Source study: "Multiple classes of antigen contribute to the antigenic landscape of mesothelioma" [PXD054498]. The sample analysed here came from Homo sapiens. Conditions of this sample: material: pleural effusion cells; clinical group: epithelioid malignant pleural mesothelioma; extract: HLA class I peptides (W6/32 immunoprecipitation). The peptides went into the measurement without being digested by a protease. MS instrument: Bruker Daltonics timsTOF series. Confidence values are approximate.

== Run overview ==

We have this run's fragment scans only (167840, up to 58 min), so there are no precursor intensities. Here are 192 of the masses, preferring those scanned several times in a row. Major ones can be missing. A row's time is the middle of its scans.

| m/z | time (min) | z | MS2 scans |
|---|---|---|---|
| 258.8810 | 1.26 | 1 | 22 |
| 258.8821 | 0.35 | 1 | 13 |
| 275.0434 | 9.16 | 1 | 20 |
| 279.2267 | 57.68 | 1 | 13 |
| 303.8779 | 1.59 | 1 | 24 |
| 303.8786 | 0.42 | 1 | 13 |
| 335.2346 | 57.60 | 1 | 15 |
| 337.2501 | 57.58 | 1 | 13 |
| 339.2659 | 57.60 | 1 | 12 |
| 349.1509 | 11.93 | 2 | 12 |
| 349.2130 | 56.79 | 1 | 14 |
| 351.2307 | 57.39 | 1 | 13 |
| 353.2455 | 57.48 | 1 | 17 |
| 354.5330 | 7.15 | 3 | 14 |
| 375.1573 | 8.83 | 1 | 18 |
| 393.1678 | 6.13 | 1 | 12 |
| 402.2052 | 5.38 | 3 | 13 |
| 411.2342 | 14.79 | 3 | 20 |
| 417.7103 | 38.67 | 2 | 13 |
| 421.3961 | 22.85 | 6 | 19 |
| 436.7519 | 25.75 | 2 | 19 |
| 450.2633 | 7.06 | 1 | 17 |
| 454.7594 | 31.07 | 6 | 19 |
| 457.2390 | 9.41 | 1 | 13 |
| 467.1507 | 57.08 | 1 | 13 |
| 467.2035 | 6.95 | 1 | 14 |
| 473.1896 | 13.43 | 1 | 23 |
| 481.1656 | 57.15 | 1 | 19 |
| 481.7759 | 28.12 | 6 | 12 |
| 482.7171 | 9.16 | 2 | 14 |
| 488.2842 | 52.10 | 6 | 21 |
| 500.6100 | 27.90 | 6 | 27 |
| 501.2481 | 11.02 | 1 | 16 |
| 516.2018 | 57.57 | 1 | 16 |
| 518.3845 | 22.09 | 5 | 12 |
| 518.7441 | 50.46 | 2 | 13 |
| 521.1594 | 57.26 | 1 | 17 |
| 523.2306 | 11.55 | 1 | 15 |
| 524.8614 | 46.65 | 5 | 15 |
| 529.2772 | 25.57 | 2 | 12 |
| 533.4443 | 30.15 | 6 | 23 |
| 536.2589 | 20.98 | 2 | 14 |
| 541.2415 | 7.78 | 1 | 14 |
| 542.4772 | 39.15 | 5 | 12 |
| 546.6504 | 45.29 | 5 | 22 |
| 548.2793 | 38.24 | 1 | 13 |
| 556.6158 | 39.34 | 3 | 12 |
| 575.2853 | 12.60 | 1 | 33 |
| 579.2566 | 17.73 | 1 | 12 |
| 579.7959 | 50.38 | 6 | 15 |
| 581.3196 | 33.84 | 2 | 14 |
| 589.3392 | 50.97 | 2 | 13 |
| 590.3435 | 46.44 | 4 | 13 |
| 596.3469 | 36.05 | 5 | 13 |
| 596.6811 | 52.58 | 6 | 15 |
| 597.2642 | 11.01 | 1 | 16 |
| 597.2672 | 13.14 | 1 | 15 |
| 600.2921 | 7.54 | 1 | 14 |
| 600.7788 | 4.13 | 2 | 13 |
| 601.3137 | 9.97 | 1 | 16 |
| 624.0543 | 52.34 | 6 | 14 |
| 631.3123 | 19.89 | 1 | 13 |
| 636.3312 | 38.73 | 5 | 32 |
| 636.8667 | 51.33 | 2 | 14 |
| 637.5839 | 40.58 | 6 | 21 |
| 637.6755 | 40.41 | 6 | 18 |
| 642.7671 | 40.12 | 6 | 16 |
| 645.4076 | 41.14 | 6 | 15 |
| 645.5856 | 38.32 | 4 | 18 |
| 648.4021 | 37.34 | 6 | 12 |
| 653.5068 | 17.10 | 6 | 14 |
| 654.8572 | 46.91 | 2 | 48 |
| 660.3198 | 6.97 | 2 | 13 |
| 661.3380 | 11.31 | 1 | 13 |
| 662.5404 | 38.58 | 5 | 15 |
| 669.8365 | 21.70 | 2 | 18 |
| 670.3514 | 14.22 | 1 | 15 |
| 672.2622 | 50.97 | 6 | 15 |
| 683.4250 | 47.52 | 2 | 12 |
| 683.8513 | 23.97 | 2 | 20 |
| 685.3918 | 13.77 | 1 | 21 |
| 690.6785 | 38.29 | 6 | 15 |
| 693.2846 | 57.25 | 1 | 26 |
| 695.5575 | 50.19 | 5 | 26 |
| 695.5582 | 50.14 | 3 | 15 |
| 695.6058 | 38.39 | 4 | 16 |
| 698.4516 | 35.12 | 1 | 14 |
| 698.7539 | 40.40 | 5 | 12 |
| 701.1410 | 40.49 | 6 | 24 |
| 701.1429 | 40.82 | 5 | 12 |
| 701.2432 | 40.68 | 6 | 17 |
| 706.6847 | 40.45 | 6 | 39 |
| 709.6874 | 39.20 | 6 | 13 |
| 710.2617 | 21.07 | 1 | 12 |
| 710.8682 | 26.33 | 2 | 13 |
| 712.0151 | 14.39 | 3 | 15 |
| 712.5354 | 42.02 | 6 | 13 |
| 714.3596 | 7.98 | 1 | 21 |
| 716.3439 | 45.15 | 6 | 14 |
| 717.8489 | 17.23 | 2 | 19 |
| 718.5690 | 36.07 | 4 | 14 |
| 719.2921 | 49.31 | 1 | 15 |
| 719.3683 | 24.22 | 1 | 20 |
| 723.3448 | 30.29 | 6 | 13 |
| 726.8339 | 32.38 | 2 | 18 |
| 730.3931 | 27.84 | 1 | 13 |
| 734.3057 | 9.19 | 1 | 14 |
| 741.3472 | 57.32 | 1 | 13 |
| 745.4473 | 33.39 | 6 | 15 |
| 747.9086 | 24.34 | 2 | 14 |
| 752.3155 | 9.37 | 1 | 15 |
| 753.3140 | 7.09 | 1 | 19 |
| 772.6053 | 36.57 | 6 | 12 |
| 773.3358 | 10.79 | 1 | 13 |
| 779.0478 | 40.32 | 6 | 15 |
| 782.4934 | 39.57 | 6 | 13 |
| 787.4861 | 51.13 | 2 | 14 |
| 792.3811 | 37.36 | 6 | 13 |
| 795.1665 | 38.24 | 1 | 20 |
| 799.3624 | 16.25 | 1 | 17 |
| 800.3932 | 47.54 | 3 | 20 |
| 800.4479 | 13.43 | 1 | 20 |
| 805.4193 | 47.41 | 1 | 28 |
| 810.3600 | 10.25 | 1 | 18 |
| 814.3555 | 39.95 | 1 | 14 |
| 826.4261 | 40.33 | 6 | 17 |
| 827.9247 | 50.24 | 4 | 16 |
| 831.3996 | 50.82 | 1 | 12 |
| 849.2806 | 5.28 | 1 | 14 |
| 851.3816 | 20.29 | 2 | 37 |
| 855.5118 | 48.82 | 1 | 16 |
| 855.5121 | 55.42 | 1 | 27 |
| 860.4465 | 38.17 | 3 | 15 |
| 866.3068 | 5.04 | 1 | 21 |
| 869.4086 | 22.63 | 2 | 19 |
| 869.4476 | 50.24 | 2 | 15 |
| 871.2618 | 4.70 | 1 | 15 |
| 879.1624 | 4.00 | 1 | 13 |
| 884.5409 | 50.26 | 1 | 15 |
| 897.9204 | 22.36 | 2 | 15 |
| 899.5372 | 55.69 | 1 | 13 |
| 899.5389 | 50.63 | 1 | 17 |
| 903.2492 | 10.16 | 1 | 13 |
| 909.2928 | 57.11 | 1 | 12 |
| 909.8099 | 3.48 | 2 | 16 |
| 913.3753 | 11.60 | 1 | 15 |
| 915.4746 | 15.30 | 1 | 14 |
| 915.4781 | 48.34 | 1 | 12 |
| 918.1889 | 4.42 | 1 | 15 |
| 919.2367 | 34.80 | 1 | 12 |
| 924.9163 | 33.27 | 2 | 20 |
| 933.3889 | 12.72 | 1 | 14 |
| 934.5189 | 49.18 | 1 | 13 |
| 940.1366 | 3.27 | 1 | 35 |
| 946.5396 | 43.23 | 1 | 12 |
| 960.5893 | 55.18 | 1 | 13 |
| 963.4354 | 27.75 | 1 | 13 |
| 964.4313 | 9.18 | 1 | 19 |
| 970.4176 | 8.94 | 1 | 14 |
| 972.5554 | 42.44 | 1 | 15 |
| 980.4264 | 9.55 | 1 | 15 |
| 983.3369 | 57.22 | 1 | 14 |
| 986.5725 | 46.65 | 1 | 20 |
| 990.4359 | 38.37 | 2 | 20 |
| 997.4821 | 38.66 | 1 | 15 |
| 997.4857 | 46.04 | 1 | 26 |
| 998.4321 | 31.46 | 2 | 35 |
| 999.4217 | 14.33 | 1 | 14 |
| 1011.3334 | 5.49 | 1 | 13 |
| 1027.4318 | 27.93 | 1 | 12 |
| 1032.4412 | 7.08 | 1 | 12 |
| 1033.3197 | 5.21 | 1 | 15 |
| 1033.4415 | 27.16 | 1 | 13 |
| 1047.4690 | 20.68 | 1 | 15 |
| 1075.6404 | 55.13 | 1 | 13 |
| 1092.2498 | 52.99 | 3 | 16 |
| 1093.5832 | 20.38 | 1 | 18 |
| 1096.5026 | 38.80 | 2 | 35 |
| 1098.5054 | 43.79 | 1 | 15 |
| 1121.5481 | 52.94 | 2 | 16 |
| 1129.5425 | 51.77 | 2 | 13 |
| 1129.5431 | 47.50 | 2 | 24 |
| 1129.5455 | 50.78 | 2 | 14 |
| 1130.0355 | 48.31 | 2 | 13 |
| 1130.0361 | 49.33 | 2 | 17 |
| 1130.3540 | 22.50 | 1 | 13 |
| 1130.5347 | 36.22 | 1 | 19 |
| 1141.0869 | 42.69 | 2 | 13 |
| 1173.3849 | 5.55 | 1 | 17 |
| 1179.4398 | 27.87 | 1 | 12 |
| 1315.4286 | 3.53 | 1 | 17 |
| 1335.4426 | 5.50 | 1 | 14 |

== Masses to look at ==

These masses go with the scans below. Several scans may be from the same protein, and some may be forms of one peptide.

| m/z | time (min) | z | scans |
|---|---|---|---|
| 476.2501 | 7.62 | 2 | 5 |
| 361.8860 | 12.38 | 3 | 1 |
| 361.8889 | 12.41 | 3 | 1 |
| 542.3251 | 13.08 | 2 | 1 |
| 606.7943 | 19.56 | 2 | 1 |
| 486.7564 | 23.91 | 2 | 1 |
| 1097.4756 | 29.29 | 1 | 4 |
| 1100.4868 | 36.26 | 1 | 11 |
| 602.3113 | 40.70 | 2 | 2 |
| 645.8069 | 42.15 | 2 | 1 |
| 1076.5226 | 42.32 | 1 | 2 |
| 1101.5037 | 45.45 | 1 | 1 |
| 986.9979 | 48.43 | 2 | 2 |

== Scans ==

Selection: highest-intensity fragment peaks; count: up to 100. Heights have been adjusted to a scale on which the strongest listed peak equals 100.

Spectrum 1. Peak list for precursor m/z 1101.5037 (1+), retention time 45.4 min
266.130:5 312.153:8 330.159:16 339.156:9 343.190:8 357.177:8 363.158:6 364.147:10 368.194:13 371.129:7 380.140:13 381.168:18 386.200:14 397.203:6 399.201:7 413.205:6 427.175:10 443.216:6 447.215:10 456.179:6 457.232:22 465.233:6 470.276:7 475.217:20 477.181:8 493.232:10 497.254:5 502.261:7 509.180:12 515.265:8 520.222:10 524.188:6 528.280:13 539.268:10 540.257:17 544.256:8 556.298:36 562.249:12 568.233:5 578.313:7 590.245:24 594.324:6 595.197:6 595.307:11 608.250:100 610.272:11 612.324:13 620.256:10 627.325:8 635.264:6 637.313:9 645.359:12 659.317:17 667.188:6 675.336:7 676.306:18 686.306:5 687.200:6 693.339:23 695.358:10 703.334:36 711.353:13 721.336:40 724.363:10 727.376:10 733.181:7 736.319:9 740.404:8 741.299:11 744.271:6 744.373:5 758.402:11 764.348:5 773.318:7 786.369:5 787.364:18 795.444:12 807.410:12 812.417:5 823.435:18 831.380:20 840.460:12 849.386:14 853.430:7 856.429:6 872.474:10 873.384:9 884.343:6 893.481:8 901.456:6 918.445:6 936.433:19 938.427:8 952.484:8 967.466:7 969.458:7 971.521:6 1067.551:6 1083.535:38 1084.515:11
Peak annotations:
* 381.17 = y3 +QSF
* 873.38 = y7
* 330.16 = b3 +DLT
* 493.23 = b4 +Y
* 608.25 = b5 +D
* 721.34 = b6 +I
* 849.39 = b7 +Q
* 936.43 = b8 +S
* 363.16 = y3-H2O
* 969.46 = y8-NH3
* 475.22 = b4-H2O
* 590.25 = b5-H2O
* 703.33 = b6-H2O
* 831.38 = b7-H2O
* 918.45 = b8-H2O
* 465.23 = a4
* 693.34 = a6
* 1083.54 = parent-H2O
* 1084.52 = parent-NH3
* 357.18 = internal-DIQ
* 380.14 = internal-TYD
Potential peptides:
* DLTYDIQSF (very high, 98%)
From: Poly(A) polymerase alpha (PAPOLA, P51003) (or a close relative)
Probably co-isolated: TQINVGNLEL, charge 1, m/z 1100.59; its peaks: b3 343.19, b4 457.23, b5 556.30, y7 758.40

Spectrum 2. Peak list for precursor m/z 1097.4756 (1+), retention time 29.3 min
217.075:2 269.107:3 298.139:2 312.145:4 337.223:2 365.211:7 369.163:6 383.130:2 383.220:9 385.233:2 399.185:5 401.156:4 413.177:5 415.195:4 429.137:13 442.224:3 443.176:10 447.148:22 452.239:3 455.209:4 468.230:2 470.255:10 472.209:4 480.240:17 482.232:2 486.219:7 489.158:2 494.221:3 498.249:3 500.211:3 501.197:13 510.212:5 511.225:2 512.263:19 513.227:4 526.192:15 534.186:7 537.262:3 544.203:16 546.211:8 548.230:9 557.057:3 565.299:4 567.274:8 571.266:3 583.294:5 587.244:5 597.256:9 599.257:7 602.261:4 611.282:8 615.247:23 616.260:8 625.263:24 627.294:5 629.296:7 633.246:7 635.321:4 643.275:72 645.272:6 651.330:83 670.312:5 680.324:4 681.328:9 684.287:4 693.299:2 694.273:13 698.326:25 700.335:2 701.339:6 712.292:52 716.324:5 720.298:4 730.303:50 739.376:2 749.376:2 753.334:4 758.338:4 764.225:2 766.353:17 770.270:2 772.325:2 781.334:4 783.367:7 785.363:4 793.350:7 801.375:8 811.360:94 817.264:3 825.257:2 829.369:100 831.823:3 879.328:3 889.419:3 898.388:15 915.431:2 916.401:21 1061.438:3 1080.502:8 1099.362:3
Peak annotations:
* 269.11 = y2 +SY
* 455.21 = y4 +SV
* 651.33 = y6 +PV
* 766.35 = y7 +D
* 447.15 = b4
* 544.20 = b5 +P
* 643.28 = b6 +V
* 730.30 = b7 +S
* 829.37 = b8 +V
* 916.40 = b9 +S
* 526.19 = b5-H2O
* 625.26 = b6-H2O
* 712.29 = b7-H2O
* 811.36 = b8-H2O
* 898.39 = b9-H2O
* 801.38 = a8
* 383.22 = internal-PVSV
* 399.19 = internal-DPVS
* 470.26 = internal-PVSVS
Potential peptides:
* EAMDPVSVSY (very high, 99%)
From: Krueppel-like factor 3 (KLF3, P57682)

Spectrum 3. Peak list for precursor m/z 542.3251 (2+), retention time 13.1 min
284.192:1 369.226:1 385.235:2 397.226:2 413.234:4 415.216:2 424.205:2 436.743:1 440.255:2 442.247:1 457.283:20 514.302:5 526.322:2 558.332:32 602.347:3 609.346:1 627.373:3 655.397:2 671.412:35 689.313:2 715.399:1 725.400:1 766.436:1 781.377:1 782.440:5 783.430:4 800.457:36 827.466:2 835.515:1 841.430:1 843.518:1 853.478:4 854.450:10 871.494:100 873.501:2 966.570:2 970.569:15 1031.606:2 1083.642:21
Peak annotations:
* 457.28 = y4
* 558.33 = y5 +T
* 671.41 = y6 +I
* 800.46 = y7 +E
* 871.49 = y8 +A
* 970.57 = y9 +V
* 284.19 = b3 +LVA
* 413.23 = b4 +E
* 526.32 = b5 +I
* 627.37 = b6 +T
* 440.26 = y4-NH3
* 782.44 = y7-H2O
* 783.43 = y7-NH3
* 853.48 = y8-H2O
* 854.45 = y8-NH3
* 609.35 = b6-H2O
* 1083.64 = parent
* 415.22 = internal-AEIT
Potential peptides:
* LVAEITPKGR (high, 95%)
From: Transcription and mRNA export factor ENY2 (ENY2, Q9NPA8)

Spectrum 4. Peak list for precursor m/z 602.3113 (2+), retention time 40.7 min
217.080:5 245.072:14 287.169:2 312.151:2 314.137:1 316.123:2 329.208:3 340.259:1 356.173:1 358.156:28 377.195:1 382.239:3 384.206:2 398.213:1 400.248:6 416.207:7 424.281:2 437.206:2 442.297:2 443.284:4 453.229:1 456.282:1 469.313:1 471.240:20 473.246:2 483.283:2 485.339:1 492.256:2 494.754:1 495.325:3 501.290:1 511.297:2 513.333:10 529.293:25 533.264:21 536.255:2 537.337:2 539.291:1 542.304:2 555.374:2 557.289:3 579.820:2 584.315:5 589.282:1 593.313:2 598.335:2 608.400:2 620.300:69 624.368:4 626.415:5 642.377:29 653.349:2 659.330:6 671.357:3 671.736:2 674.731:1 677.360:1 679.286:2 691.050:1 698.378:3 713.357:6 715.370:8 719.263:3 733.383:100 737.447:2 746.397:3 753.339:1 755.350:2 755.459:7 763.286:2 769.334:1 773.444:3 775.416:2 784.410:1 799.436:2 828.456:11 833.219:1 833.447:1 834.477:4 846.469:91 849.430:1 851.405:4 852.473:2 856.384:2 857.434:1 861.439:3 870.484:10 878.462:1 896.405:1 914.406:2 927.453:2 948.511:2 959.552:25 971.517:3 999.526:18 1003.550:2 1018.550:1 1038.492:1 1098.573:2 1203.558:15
Peak annotations:
* 533.26 = y4
* 620.30 = y5 +S
* 733.38 = y6 +L
* 846.47 = y7 +L
* 959.55 = y8 +I
* 245.07 = b2 +DE
* 358.16 = b3 +I
* 471.24 = b4 +L
* 584.32 = b5 +L
* 671.36 = b6 +S
* 799.44 = b7 +K
* 870.48 = b8 +A
* 999.53 = b9 +E
* 316.12 = y2-H2O
* 715.37 = y6-H2O
* 828.46 = y7-H2O
* 453.23 = b4-H2O
* 653.35 = b6-H2O
* 852.47 = b8-H2O
* 217.08 = a2
* 971.52 = a9
* 593.31 = parent-H2O^2
* 287.17 = internal-SKA
* 340.26 = internal-ILL
* 400.25 = internal-LSKA
* 416.21 = internal-SKAE
* 442.30 = internal-LLSK
Potential peptides:
* DEILLSKAEW (very high, 99%)
From: Poly(A) polymerase alpha (PAPOLA, P51003)

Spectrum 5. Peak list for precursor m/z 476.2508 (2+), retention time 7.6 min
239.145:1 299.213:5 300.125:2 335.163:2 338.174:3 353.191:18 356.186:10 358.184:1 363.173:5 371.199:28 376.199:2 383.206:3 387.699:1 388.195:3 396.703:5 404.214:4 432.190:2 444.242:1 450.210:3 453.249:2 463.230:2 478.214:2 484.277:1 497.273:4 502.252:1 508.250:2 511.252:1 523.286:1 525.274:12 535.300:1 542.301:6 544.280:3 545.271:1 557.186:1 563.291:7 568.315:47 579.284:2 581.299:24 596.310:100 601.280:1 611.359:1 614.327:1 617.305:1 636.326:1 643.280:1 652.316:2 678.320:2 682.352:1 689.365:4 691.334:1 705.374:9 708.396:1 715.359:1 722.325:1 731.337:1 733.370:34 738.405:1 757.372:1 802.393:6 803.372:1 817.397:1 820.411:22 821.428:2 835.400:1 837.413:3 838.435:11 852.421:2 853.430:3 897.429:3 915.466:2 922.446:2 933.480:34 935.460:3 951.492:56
Peak annotations:
* 356.19 = y3 +HSL
* 581.30 = y6 +PGA
* 852.42 = y8 +RD
* 371.20 = b3 +VRD
* 525.27 = b5 +PG
* 596.31 = b6 +A
* 733.37 = b7 +H
* 820.41 = b8 +S
* 338.17 = y3-H2O
* 563.29 = y6-H2O
* 678.32 = y7-H2O
* 835.40 = y8-NH3
* 239.15 = b2-NH3
* 353.19 = b3-H2O
* 508.25 = b5-NH3
* 579.28 = b6-NH3
* 715.36 = b7-H2O
* 358.18 = b7-H2O^2
* 802.39 = b8-H2O
* 803.37 = b8-NH3
* 497.27 = a5
* 568.32 = a6
* 705.37 = a7
* 951.49 = parent
* 363.17 = internal-PGAH
* 450.21 = internal-PGAHS
* 821.43 = b8 13C
Potential peptides:
* VRDPGAHSL (very high, 99%)
From: Transcription factor 20 (TCF20, Q9UGU0)

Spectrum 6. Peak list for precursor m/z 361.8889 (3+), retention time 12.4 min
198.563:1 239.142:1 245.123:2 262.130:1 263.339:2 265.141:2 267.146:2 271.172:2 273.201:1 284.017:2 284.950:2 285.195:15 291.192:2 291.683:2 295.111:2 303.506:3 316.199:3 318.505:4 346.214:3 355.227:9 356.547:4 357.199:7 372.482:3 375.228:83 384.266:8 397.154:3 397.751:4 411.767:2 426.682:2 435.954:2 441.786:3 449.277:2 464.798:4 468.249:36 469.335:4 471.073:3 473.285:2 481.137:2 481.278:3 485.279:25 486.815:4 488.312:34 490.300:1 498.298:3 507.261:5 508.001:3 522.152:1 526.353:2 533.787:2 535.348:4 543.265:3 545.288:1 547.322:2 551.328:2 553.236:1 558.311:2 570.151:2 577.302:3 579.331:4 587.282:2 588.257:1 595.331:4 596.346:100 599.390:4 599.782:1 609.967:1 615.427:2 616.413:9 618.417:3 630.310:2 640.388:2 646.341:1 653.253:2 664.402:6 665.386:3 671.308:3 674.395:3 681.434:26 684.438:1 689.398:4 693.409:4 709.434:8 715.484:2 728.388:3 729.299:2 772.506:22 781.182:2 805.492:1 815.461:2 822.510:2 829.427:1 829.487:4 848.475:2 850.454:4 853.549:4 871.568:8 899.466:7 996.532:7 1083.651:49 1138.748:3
Peak annotations:
* 375.23 = y3 +LSR
* 488.31 = y4 +I
* 616.41 = y5 +K
* 772.51 = y6 +R
* 871.57 = y7 +V
* 291.19 = y7^3
* 486.82 = y8^2 +T
* 468.25 = b4
* 596.35 = b5 +K
* 709.43 = b6 +I
* 355.23 = b6^2
* 822.51 = b7 +L
* 411.77 = b7^2
* 245.12 = y2-NH3
* 599.39 = y5-NH3
* 853.55 = y7-H2O
* 579.33 = b5-NH3
* 346.21 = b6-H2O^2
* 805.49 = b7-NH3
* 681.43 = a6
* 1083.65 = parent
* 285.20 = internal-RK
* 384.27 = internal-VRK
Potential peptides:
* (pyro)-QTVRKILSR (very high, 99%)
From: MOB kinase activator 3A (MOB3A, Q96BX8)

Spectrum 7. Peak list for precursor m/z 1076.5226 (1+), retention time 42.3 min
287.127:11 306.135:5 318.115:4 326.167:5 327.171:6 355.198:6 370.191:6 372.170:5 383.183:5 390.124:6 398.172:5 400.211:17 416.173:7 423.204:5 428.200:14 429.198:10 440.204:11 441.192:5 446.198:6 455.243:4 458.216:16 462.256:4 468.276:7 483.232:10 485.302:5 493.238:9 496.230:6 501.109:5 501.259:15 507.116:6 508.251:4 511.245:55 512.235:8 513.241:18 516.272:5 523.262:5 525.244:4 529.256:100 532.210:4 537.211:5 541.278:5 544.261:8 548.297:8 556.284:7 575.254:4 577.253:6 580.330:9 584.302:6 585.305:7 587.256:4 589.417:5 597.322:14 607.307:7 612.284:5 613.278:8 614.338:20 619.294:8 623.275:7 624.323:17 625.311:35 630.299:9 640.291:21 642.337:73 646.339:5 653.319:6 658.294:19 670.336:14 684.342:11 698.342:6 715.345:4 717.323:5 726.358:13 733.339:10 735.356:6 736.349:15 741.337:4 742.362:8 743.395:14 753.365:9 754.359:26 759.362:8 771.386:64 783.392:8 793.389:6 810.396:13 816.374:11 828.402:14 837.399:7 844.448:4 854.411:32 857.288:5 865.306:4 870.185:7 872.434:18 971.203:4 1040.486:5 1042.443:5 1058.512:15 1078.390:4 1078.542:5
Peak annotations:
* 306.14 = y2 +TW
* 619.29 = y5 +ALE
* 733.34 = y6 +N
* 458.22 = b4
* 529.26 = b5 +A
* 642.34 = b6 +L
* 771.39 = b7 +E
* 872.43 = b8 +T
* 715.35 = y6-H2O
* 816.37 = y7-H2O
* 440.20 = b4-H2O
* 441.19 = b4-NH3
* 511.25 = b5-H2O
* 512.24 = b5-NH3
* 624.32 = b6-H2O
* 625.31 = b6-NH3
* 753.37 = b7-H2O
* 754.36 = b7-NH3
* 854.41 = b8-H2O
* 501.26 = a5
* 614.34 = a6
* 1058.51 = parent-H2O
* 287.13 = internal-TNA
* 400.21 = internal-ITNA
Potential peptides:
* EITNALETW (very high, 99%)
From: T-cell surface antigen CD2 (CD2, P06729)

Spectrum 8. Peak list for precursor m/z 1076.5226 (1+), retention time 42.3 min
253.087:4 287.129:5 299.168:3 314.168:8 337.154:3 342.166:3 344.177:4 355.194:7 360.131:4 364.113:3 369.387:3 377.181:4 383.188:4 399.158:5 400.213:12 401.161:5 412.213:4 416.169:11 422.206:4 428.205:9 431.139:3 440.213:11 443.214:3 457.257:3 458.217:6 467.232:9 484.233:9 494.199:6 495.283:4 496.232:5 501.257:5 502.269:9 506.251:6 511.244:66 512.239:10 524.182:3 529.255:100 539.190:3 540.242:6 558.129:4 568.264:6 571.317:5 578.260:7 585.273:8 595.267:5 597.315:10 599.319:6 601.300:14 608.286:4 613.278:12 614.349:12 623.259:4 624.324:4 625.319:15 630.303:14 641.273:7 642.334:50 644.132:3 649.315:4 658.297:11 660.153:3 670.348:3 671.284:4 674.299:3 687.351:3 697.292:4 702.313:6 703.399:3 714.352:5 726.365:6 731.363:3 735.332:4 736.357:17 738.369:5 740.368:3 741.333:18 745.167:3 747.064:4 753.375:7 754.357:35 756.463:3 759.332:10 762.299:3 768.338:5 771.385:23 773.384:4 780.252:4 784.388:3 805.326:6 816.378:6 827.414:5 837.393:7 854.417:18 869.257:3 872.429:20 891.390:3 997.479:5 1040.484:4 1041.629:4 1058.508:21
Same precursor as scan 7 and at about the same time. The peaks in common include scan 7's b4, b5, b6, b7 and b8.
Peak annotations:
* 344.18 = b3 +EIT
* 458.22 = b4 +N
* 529.26 = b5 +A
* 642.33 = b6 +L
* 771.39 = b7 +E
* 872.43 = b8 +T
* 601.30 = y5-H2O
* 816.38 = y7-H2O
* 440.21 = b4-H2O
* 511.24 = b5-H2O
* 512.24 = b5-NH3
* 624.32 = b6-H2O
* 625.32 = b6-NH3
* 753.38 = b7-H2O
* 754.36 = b7-NH3
* 854.42 = b8-H2O
* 501.26 = a5
* 614.35 = a6
* 1058.51 = parent-H2O
* 287.13 = internal-TNA
* 299.17 = internal-NAL
* 314.17 = internal-ALE
* 400.21 = internal-ITNA
* 428.21 = internal-NALE
Potential peptides:
* EITNALETW (very high, 99%)
From: T-cell surface antigen CD2 (CD2, P06729)

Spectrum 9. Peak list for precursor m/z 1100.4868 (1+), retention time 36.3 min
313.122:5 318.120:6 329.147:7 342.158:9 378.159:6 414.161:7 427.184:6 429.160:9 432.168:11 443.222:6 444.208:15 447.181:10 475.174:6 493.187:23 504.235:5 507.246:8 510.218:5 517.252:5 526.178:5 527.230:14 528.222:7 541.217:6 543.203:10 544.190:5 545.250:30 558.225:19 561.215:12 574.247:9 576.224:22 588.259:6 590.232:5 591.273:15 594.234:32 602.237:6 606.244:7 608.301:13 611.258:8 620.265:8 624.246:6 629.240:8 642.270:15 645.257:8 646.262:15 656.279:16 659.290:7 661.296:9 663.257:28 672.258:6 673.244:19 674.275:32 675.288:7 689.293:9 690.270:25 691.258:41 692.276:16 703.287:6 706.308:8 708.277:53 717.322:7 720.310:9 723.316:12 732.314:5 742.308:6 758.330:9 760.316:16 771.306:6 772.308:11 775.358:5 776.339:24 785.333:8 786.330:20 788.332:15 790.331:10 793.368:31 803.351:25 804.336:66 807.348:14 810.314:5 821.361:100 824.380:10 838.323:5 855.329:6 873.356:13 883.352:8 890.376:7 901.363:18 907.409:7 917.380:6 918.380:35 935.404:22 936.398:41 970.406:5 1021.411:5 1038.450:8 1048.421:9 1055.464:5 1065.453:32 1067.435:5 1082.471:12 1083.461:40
Peak annotations:
* 507.25 = y4
* 608.30 = y5 +T
* 723.32 = y6 +D
* 824.38 = y7 +T
* 378.16 = b3 +FET
* 493.19 = b4 +D
* 594.23 = b5 +T
* 708.28 = b6 +N
* 821.36 = b7 +L
* 935.40 = b8 +N
* 591.27 = y5-NH3
* 706.31 = y6-NH3
* 807.35 = y7-NH3
* 936.40 = y8-NH3
* 475.17 = b4-H2O
* 576.22 = b5-H2O
* 690.27 = b6-H2O
* 691.26 = b6-NH3
* 803.35 = b7-H2O
* 804.34 = b7-NH3
* 917.38 = b8-H2O
* 918.38 = b8-NH3
* 793.37 = a7
* 907.41 = a8
* 1082.47 = parent-H2O
* 1083.46 = parent-NH3
* 432.17 = internal-TDTN
* 443.22 = internal-TNLN
* 444.21 = internal-DTNL
Potential peptides:
* FETDTNLNF (very high, 99%)
From: T cell receptor alpha chain MC.7.G5 (TRA, P0DTU3) (or a close relative)

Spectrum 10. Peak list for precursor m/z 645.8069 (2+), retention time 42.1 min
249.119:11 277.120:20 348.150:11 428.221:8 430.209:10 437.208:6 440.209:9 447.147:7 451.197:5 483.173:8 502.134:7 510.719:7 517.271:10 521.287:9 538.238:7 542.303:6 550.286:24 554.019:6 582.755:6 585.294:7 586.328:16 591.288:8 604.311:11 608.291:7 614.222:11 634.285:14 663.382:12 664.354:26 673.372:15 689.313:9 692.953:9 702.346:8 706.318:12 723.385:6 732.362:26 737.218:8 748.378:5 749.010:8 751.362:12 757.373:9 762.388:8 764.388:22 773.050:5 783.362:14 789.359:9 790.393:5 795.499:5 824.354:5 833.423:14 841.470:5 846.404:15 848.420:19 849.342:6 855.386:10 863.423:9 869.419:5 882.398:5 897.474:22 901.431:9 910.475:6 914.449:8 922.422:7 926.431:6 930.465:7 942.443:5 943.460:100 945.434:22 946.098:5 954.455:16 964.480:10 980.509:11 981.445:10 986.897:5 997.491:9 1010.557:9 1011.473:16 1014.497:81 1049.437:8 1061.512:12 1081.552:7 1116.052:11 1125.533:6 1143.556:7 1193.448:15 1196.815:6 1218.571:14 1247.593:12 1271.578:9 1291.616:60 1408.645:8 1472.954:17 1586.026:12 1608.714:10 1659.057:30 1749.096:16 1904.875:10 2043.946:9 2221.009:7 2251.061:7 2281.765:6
Peak annotations:
* 585.29 = y4
* 732.36 = y5 +F
* 846.40 = y6 +N
* 943.46 = y7 +P
* 1014.50 = y8 +A
* 1143.56 = y9 +E
* 277.12 = b2 +FE
* 348.15 = b3 +A
* 706.32 = b6 +PNF
* 981.45 = b8 +FQ
* 926.43 = y7-NH3
* 997.49 = y8-NH3
* 1125.53 = y9-H2O
* 689.31 = b6-NH3
* 249.12 = a2
* 430.21 = internal-APNF
* 634.29 = internal-PNFFQ
* 762.39 = internal-PNFFQK
Potential peptides:
* FEAPNFFQKY (very high, 99%)
From: Poly(A) polymerase alpha (PAPOLA, P51003)

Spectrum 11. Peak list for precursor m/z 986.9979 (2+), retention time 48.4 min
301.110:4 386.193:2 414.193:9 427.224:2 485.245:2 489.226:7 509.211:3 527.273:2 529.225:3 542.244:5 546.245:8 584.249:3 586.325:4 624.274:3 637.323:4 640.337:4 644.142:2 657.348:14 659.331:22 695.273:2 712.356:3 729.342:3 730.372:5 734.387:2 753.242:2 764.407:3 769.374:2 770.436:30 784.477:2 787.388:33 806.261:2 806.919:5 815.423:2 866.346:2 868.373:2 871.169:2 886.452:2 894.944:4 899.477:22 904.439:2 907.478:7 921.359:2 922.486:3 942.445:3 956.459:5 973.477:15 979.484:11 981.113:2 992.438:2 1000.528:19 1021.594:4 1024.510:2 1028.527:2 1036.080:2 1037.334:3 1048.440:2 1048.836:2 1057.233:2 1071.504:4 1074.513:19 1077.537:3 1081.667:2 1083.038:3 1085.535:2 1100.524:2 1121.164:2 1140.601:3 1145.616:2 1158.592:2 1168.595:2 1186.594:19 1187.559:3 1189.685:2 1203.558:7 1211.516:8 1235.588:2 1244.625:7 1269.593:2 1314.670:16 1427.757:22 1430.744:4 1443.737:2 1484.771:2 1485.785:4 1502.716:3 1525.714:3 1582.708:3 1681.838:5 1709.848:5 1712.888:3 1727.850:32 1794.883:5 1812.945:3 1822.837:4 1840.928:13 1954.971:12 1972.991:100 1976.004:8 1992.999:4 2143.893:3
Peak annotations:
* 489.23 = y4
* 546.25 = y5 +G
* 659.33 = y6 +L
* 730.37 = y7 +A
* 787.39 = y8 +G
* 973.48 = y9 +W
* 1074.51 = y10 +T
* 1203.56 = y11 +E
* 586.33 = b5
* 657.35 = b6 +A
* 770.44 = b7 +L
* 899.48 = b8 +E
* 1000.53 = b9 +T
* 1186.59 = b10 +W
* 1314.67 = b12 +GA
* 1427.76 = b13 +L
* 1484.77 = b14 +G
* 806.92 = b15^2 +Q
* 1727.85 = b16 +D
* 1840.93 = b17 +I
* 529.23 = y5-NH3
* 712.36 = y7-H2O
* 769.37 = y8-H2O
* 956.46 = y9-NH3
* 640.34 = b6-NH3
* 1168.60 = b10-H2O
* 734.39 = b14-NH3^2
* 1709.85 = b16-H2O
* 1812.95 = a17
* 1972.99 = parent
* 301.11 = internal-GQD
* 414.19 = internal-LGQD
* 1485.79 = b14 13C
Potential peptides:
* KEITNALETWGALGQDIN (very high, 99%)
From: T-cell surface antigen CD2 (CD2, P06729)

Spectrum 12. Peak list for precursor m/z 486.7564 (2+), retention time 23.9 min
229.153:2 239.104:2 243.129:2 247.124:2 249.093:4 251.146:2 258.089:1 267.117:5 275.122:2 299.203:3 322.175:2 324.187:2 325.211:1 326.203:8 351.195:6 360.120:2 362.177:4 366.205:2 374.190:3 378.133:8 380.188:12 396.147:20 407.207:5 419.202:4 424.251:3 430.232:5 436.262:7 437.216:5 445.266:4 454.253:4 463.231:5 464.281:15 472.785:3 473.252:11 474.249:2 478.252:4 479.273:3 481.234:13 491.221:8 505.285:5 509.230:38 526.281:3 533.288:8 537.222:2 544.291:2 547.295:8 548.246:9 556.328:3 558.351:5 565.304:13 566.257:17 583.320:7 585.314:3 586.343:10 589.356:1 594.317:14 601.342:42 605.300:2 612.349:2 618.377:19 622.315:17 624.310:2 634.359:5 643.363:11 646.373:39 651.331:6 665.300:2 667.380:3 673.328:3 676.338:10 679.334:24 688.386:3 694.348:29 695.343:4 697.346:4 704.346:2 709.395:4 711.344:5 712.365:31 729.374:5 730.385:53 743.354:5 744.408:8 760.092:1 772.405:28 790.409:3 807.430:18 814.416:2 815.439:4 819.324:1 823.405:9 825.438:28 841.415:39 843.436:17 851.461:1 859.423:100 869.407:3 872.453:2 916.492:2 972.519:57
Peak annotations:
* 351.20 = y3 +GKF
* 464.28 = y4 +L
* 601.34 = y5 +H
* 730.39 = y6 +E
* 859.42 = y7 +E
* 243.13 = b2 +IE
* 509.23 = b4 +EH
* 622.32 = b5 +L
* 679.33 = b6 +G
* 807.43 = b7 +K
* 712.37 = y6-H2O
* 841.42 = y7-H2O
* 491.22 = b4-H2O
* 790.41 = b7-NH3
* 481.23 = a4
* 594.32 = a5
* 651.33 = a6
* 478.25 = parent-NH3^2
* 972.52 = parent
* 251.15 = internal-HL
* 299.20 = internal-LGK
* 362.18 = internal-EHL-H2O
* 378.13 = internal-EEH-H2O
* 380.19 = internal-EHL
* 396.15 = internal-EEH
* 436.26 = internal-HLGK
* 437.22 = internal-EHLG
Potential peptides:
* IEEHLGKF (very high, 99%)
From: Ribosomal protein uL30-like (RPL7L1, Q6DKI1)

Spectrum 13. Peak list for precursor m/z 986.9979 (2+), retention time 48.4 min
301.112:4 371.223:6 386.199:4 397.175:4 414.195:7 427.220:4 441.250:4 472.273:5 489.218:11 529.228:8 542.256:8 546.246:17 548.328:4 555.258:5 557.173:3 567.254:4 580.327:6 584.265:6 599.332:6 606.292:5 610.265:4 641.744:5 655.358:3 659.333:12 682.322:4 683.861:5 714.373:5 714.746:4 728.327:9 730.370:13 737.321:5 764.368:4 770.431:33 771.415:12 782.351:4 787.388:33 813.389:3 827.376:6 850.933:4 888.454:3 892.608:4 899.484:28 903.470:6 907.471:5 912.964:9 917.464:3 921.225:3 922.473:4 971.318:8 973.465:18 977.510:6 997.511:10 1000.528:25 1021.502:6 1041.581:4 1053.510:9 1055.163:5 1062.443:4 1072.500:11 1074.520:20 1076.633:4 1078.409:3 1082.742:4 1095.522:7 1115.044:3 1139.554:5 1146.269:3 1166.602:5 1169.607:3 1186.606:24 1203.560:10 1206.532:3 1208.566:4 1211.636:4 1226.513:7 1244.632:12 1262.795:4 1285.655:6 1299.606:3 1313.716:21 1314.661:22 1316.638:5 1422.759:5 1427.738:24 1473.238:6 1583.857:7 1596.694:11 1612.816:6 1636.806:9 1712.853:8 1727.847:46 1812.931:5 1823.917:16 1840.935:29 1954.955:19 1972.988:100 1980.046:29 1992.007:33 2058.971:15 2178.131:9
Same precursor as scan 11 and at about the same time. Shared peaks include scan 11's y4, y5, y6, y7, y8, y9, y10 and y11.
Peak annotations:
* 489.22 = y4
* 546.25 = y5 +G
* 659.33 = y6 +L
* 730.37 = y7 +A
* 787.39 = y8 +G
* 973.47 = y9 +W
* 1074.52 = y10 +T
* 1203.56 = y11 +E
* 1316.64 = y12 +L
* 371.22 = b3 +KEI
* 472.27 = b4 +T
* 770.43 = b7 +NAL
* 899.48 = b8 +E
* 1000.53 = b9 +T
* 1186.61 = b10 +W
* 1314.66 = b12 +GA
* 1427.74 = b13 +L
* 714.37 = b13^2
* 1612.82 = b15 +GQ
* 1727.85 = b16 +D
* 1840.94 = b17 +I
* 529.23 = y5-NH3
* 1299.61 = y12-NH3
* 1823.92 = b17-NH3
* 1812.93 = a17
* 1972.99 = parent
* 301.11 = internal-GQD
* 414.20 = internal-LGQD
Potential peptides:
* KEITNALETWGALGQDIN (very high, 99%)
From: T-cell surface antigen CD2 (CD2, P06729)

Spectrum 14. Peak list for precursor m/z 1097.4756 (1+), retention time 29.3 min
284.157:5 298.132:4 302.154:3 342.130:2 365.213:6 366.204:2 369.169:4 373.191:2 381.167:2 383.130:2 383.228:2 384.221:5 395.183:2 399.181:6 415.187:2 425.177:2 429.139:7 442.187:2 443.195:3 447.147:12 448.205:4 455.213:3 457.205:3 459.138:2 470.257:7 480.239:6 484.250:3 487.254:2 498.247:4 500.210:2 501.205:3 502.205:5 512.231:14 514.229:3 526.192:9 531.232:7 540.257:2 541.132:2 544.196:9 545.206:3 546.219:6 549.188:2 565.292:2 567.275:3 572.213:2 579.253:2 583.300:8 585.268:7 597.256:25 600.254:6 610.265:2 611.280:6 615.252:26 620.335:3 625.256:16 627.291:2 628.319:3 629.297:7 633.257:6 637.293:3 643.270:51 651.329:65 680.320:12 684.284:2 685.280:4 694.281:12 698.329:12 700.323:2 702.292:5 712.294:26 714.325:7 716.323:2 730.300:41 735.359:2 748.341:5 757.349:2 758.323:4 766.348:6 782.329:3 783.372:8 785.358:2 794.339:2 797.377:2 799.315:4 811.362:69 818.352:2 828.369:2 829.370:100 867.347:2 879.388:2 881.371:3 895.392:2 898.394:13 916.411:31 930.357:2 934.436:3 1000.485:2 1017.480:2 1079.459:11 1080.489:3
The same precursor as scan 2 and at about the same time. Recurring here: scan 2's b5, b6, b7, b8, b9, y4, y6 and y7.
Peak annotations:
* 455.21 = y4
* 651.33 = y6 +PV
* 766.35 = y7 +D
* 447.15 = b4
* 544.20 = b5 +P
* 643.27 = b6 +V
* 730.30 = b7 +S
* 829.37 = b8 +V
* 916.41 = b9 +S
* 748.34 = y7-H2O
* 879.39 = y8-H2O
* 526.19 = b5-H2O
* 625.26 = b6-H2O
* 712.29 = b7-H2O
* 811.36 = b8-H2O
* 898.39 = b9-H2O
* 1079.46 = parent-H2O
* 1080.49 = parent-NH3
* 284.16 = internal-PVS
* 383.23 = internal-PVSV
* 399.18 = internal-DPVS
* 443.20 = internal-MDPV
* 470.26 = internal-PVSVS
* 545.21 = b5 13C
Potential peptides:
* EAMDPVSVSY (very high, 99%)
From: Krueppel-like factor 3 (KLF3, P57682)

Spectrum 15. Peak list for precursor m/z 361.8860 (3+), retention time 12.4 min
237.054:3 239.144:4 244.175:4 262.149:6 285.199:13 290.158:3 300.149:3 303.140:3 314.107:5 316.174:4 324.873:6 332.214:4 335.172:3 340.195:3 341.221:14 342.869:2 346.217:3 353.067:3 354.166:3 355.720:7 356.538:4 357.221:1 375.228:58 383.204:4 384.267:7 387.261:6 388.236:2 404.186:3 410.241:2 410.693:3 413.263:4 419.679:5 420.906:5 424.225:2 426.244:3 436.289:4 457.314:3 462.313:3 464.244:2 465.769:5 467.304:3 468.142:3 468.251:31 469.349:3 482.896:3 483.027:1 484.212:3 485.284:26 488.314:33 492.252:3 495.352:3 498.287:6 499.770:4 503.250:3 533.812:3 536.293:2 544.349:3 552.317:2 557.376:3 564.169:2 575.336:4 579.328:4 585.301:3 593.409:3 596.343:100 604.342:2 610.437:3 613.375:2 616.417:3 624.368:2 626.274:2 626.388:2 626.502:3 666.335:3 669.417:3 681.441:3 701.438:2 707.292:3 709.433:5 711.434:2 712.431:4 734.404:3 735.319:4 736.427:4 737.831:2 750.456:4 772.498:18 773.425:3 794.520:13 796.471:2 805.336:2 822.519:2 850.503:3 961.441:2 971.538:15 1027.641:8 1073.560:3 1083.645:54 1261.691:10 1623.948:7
Same precursor as scan 6 and at about the same time. The peaks in common include scan 6's b4, b5, b6, b7, y3, y4, y5 and y6.
Peak annotations:
* 262.15 = y2 +SR
* 375.23 = y3 +L
* 488.31 = y4 +I
* 616.42 = y5 +K
* 772.50 = y6 +R
* 436.29 = y7^2 +V
* 324.87 = y8^3 +T
* 468.25 = b4
* 596.34 = b5 +K
* 709.43 = b6 +I
* 822.52 = b7 +L
* 357.22 = y3-H2O
* 579.33 = b5-NH3
* 290.16 = b5-NH3^2
* 346.22 = b6-H2O^2
* 681.44 = a6
* 794.52 = a7
* 1083.65 = parent
* 285.20 = internal-RK
* 384.27 = internal-VRK
Potential peptides:
* (pyro)-QTVRKILSR (high, 90%)
From: MOB kinase activator 3A (MOB3A, Q96BX8)

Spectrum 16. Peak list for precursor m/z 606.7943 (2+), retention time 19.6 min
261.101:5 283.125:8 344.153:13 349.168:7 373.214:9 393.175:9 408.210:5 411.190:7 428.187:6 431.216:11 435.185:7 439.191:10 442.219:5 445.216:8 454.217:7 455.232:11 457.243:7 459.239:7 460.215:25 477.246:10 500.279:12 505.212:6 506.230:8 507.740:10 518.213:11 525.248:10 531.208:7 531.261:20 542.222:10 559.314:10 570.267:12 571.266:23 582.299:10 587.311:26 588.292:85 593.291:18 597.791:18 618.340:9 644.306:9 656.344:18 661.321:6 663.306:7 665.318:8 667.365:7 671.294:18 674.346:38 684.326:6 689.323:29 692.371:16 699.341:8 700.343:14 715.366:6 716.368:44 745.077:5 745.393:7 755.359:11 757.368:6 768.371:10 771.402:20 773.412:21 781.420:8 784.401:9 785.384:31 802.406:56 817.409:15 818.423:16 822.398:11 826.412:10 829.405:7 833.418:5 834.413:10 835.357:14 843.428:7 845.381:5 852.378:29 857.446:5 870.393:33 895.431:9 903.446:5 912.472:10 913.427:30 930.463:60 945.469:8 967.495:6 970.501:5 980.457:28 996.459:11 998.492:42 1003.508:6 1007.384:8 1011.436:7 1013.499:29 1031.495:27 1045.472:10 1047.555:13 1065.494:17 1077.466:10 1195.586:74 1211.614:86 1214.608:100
Peak annotations:
* 283.13 = y2 +TY
* 411.19 = y3 +Q
* 870.39 = y7
* 998.49 = y8 +K
* 587.31 = b5
* 674.35 = b6 +S
* 802.41 = b7 +Q
* 930.46 = b8 +Q
* 1031.50 = b9 +T
* 393.18 = y3-H2O
* 852.38 = y7-H2O
* 980.46 = y8-H2O
* 656.34 = b6-H2O
* 784.40 = b7-H2O
* 785.38 = b7-NH3
* 912.47 = b8-H2O
* 913.43 = b8-NH3
* 1013.50 = b9-H2O
* 507.74 = b9-NH3^2
* 559.31 = a5
* 1003.51 = a9
* 597.79 = parent-H2O^2
* 344.15 = internal-SQQ
* 460.22 = internal-PFSQ
* 689.32 = internal-PFSQQT
Potential peptides:
* DVKPFSQQTY (very high, 99%)
From: Transcriptional enhancer factor TEF-3 (TEAD4, Q15561)

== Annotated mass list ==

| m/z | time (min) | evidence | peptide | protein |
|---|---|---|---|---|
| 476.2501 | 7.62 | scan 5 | VRDPGAHSL | TCF20 |
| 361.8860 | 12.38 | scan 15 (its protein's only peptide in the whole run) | (pyro)-QTVRKILSR | MOB3A (rests on one peptide) |
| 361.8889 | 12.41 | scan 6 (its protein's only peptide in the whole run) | (pyro)-QTVRKILSR | MOB3A (rests on one peptide) |
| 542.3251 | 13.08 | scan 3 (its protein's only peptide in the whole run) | LVAEITPKGR | ENY2 (rests on one peptide) |
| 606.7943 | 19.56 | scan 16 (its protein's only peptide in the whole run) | DVKPFSQQTY | TEAD4 (rests on one peptide) |
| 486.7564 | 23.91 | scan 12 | IEEHLGKF | RPL7L1 |
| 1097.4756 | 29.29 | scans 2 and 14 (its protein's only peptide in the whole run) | EAMDPVSVSY | KLF3 (rests on one peptide) |
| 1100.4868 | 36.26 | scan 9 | FETDTNLNF | TRA (or a close relative) |
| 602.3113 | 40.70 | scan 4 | DEILLSKAEW | PAPOLA |
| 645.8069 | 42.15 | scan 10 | FEAPNFFQKY | PAPOLA |
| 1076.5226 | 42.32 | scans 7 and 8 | EITNALETW | CD2 |
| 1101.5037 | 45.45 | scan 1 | DLTYDIQSF | PAPOLA (or a close relative) |
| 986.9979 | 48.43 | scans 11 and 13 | KEITNALETWGALGQDIN | CD2 |

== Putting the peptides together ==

- Scans 1, 4 and 10: 3 peptides of Poly(A) polymerase alpha (PAPOLA, P51003). These scans cover residues 349-358, 362-371 and 455-463 of its 745 residues. 1 of the peptides could also come from a close relative.
- Scans 7, 8, 11 and 13: 2 peptides of T-cell surface antigen CD2 (CD2, P06729). These scans cover residues 25-42 of its 351 residues.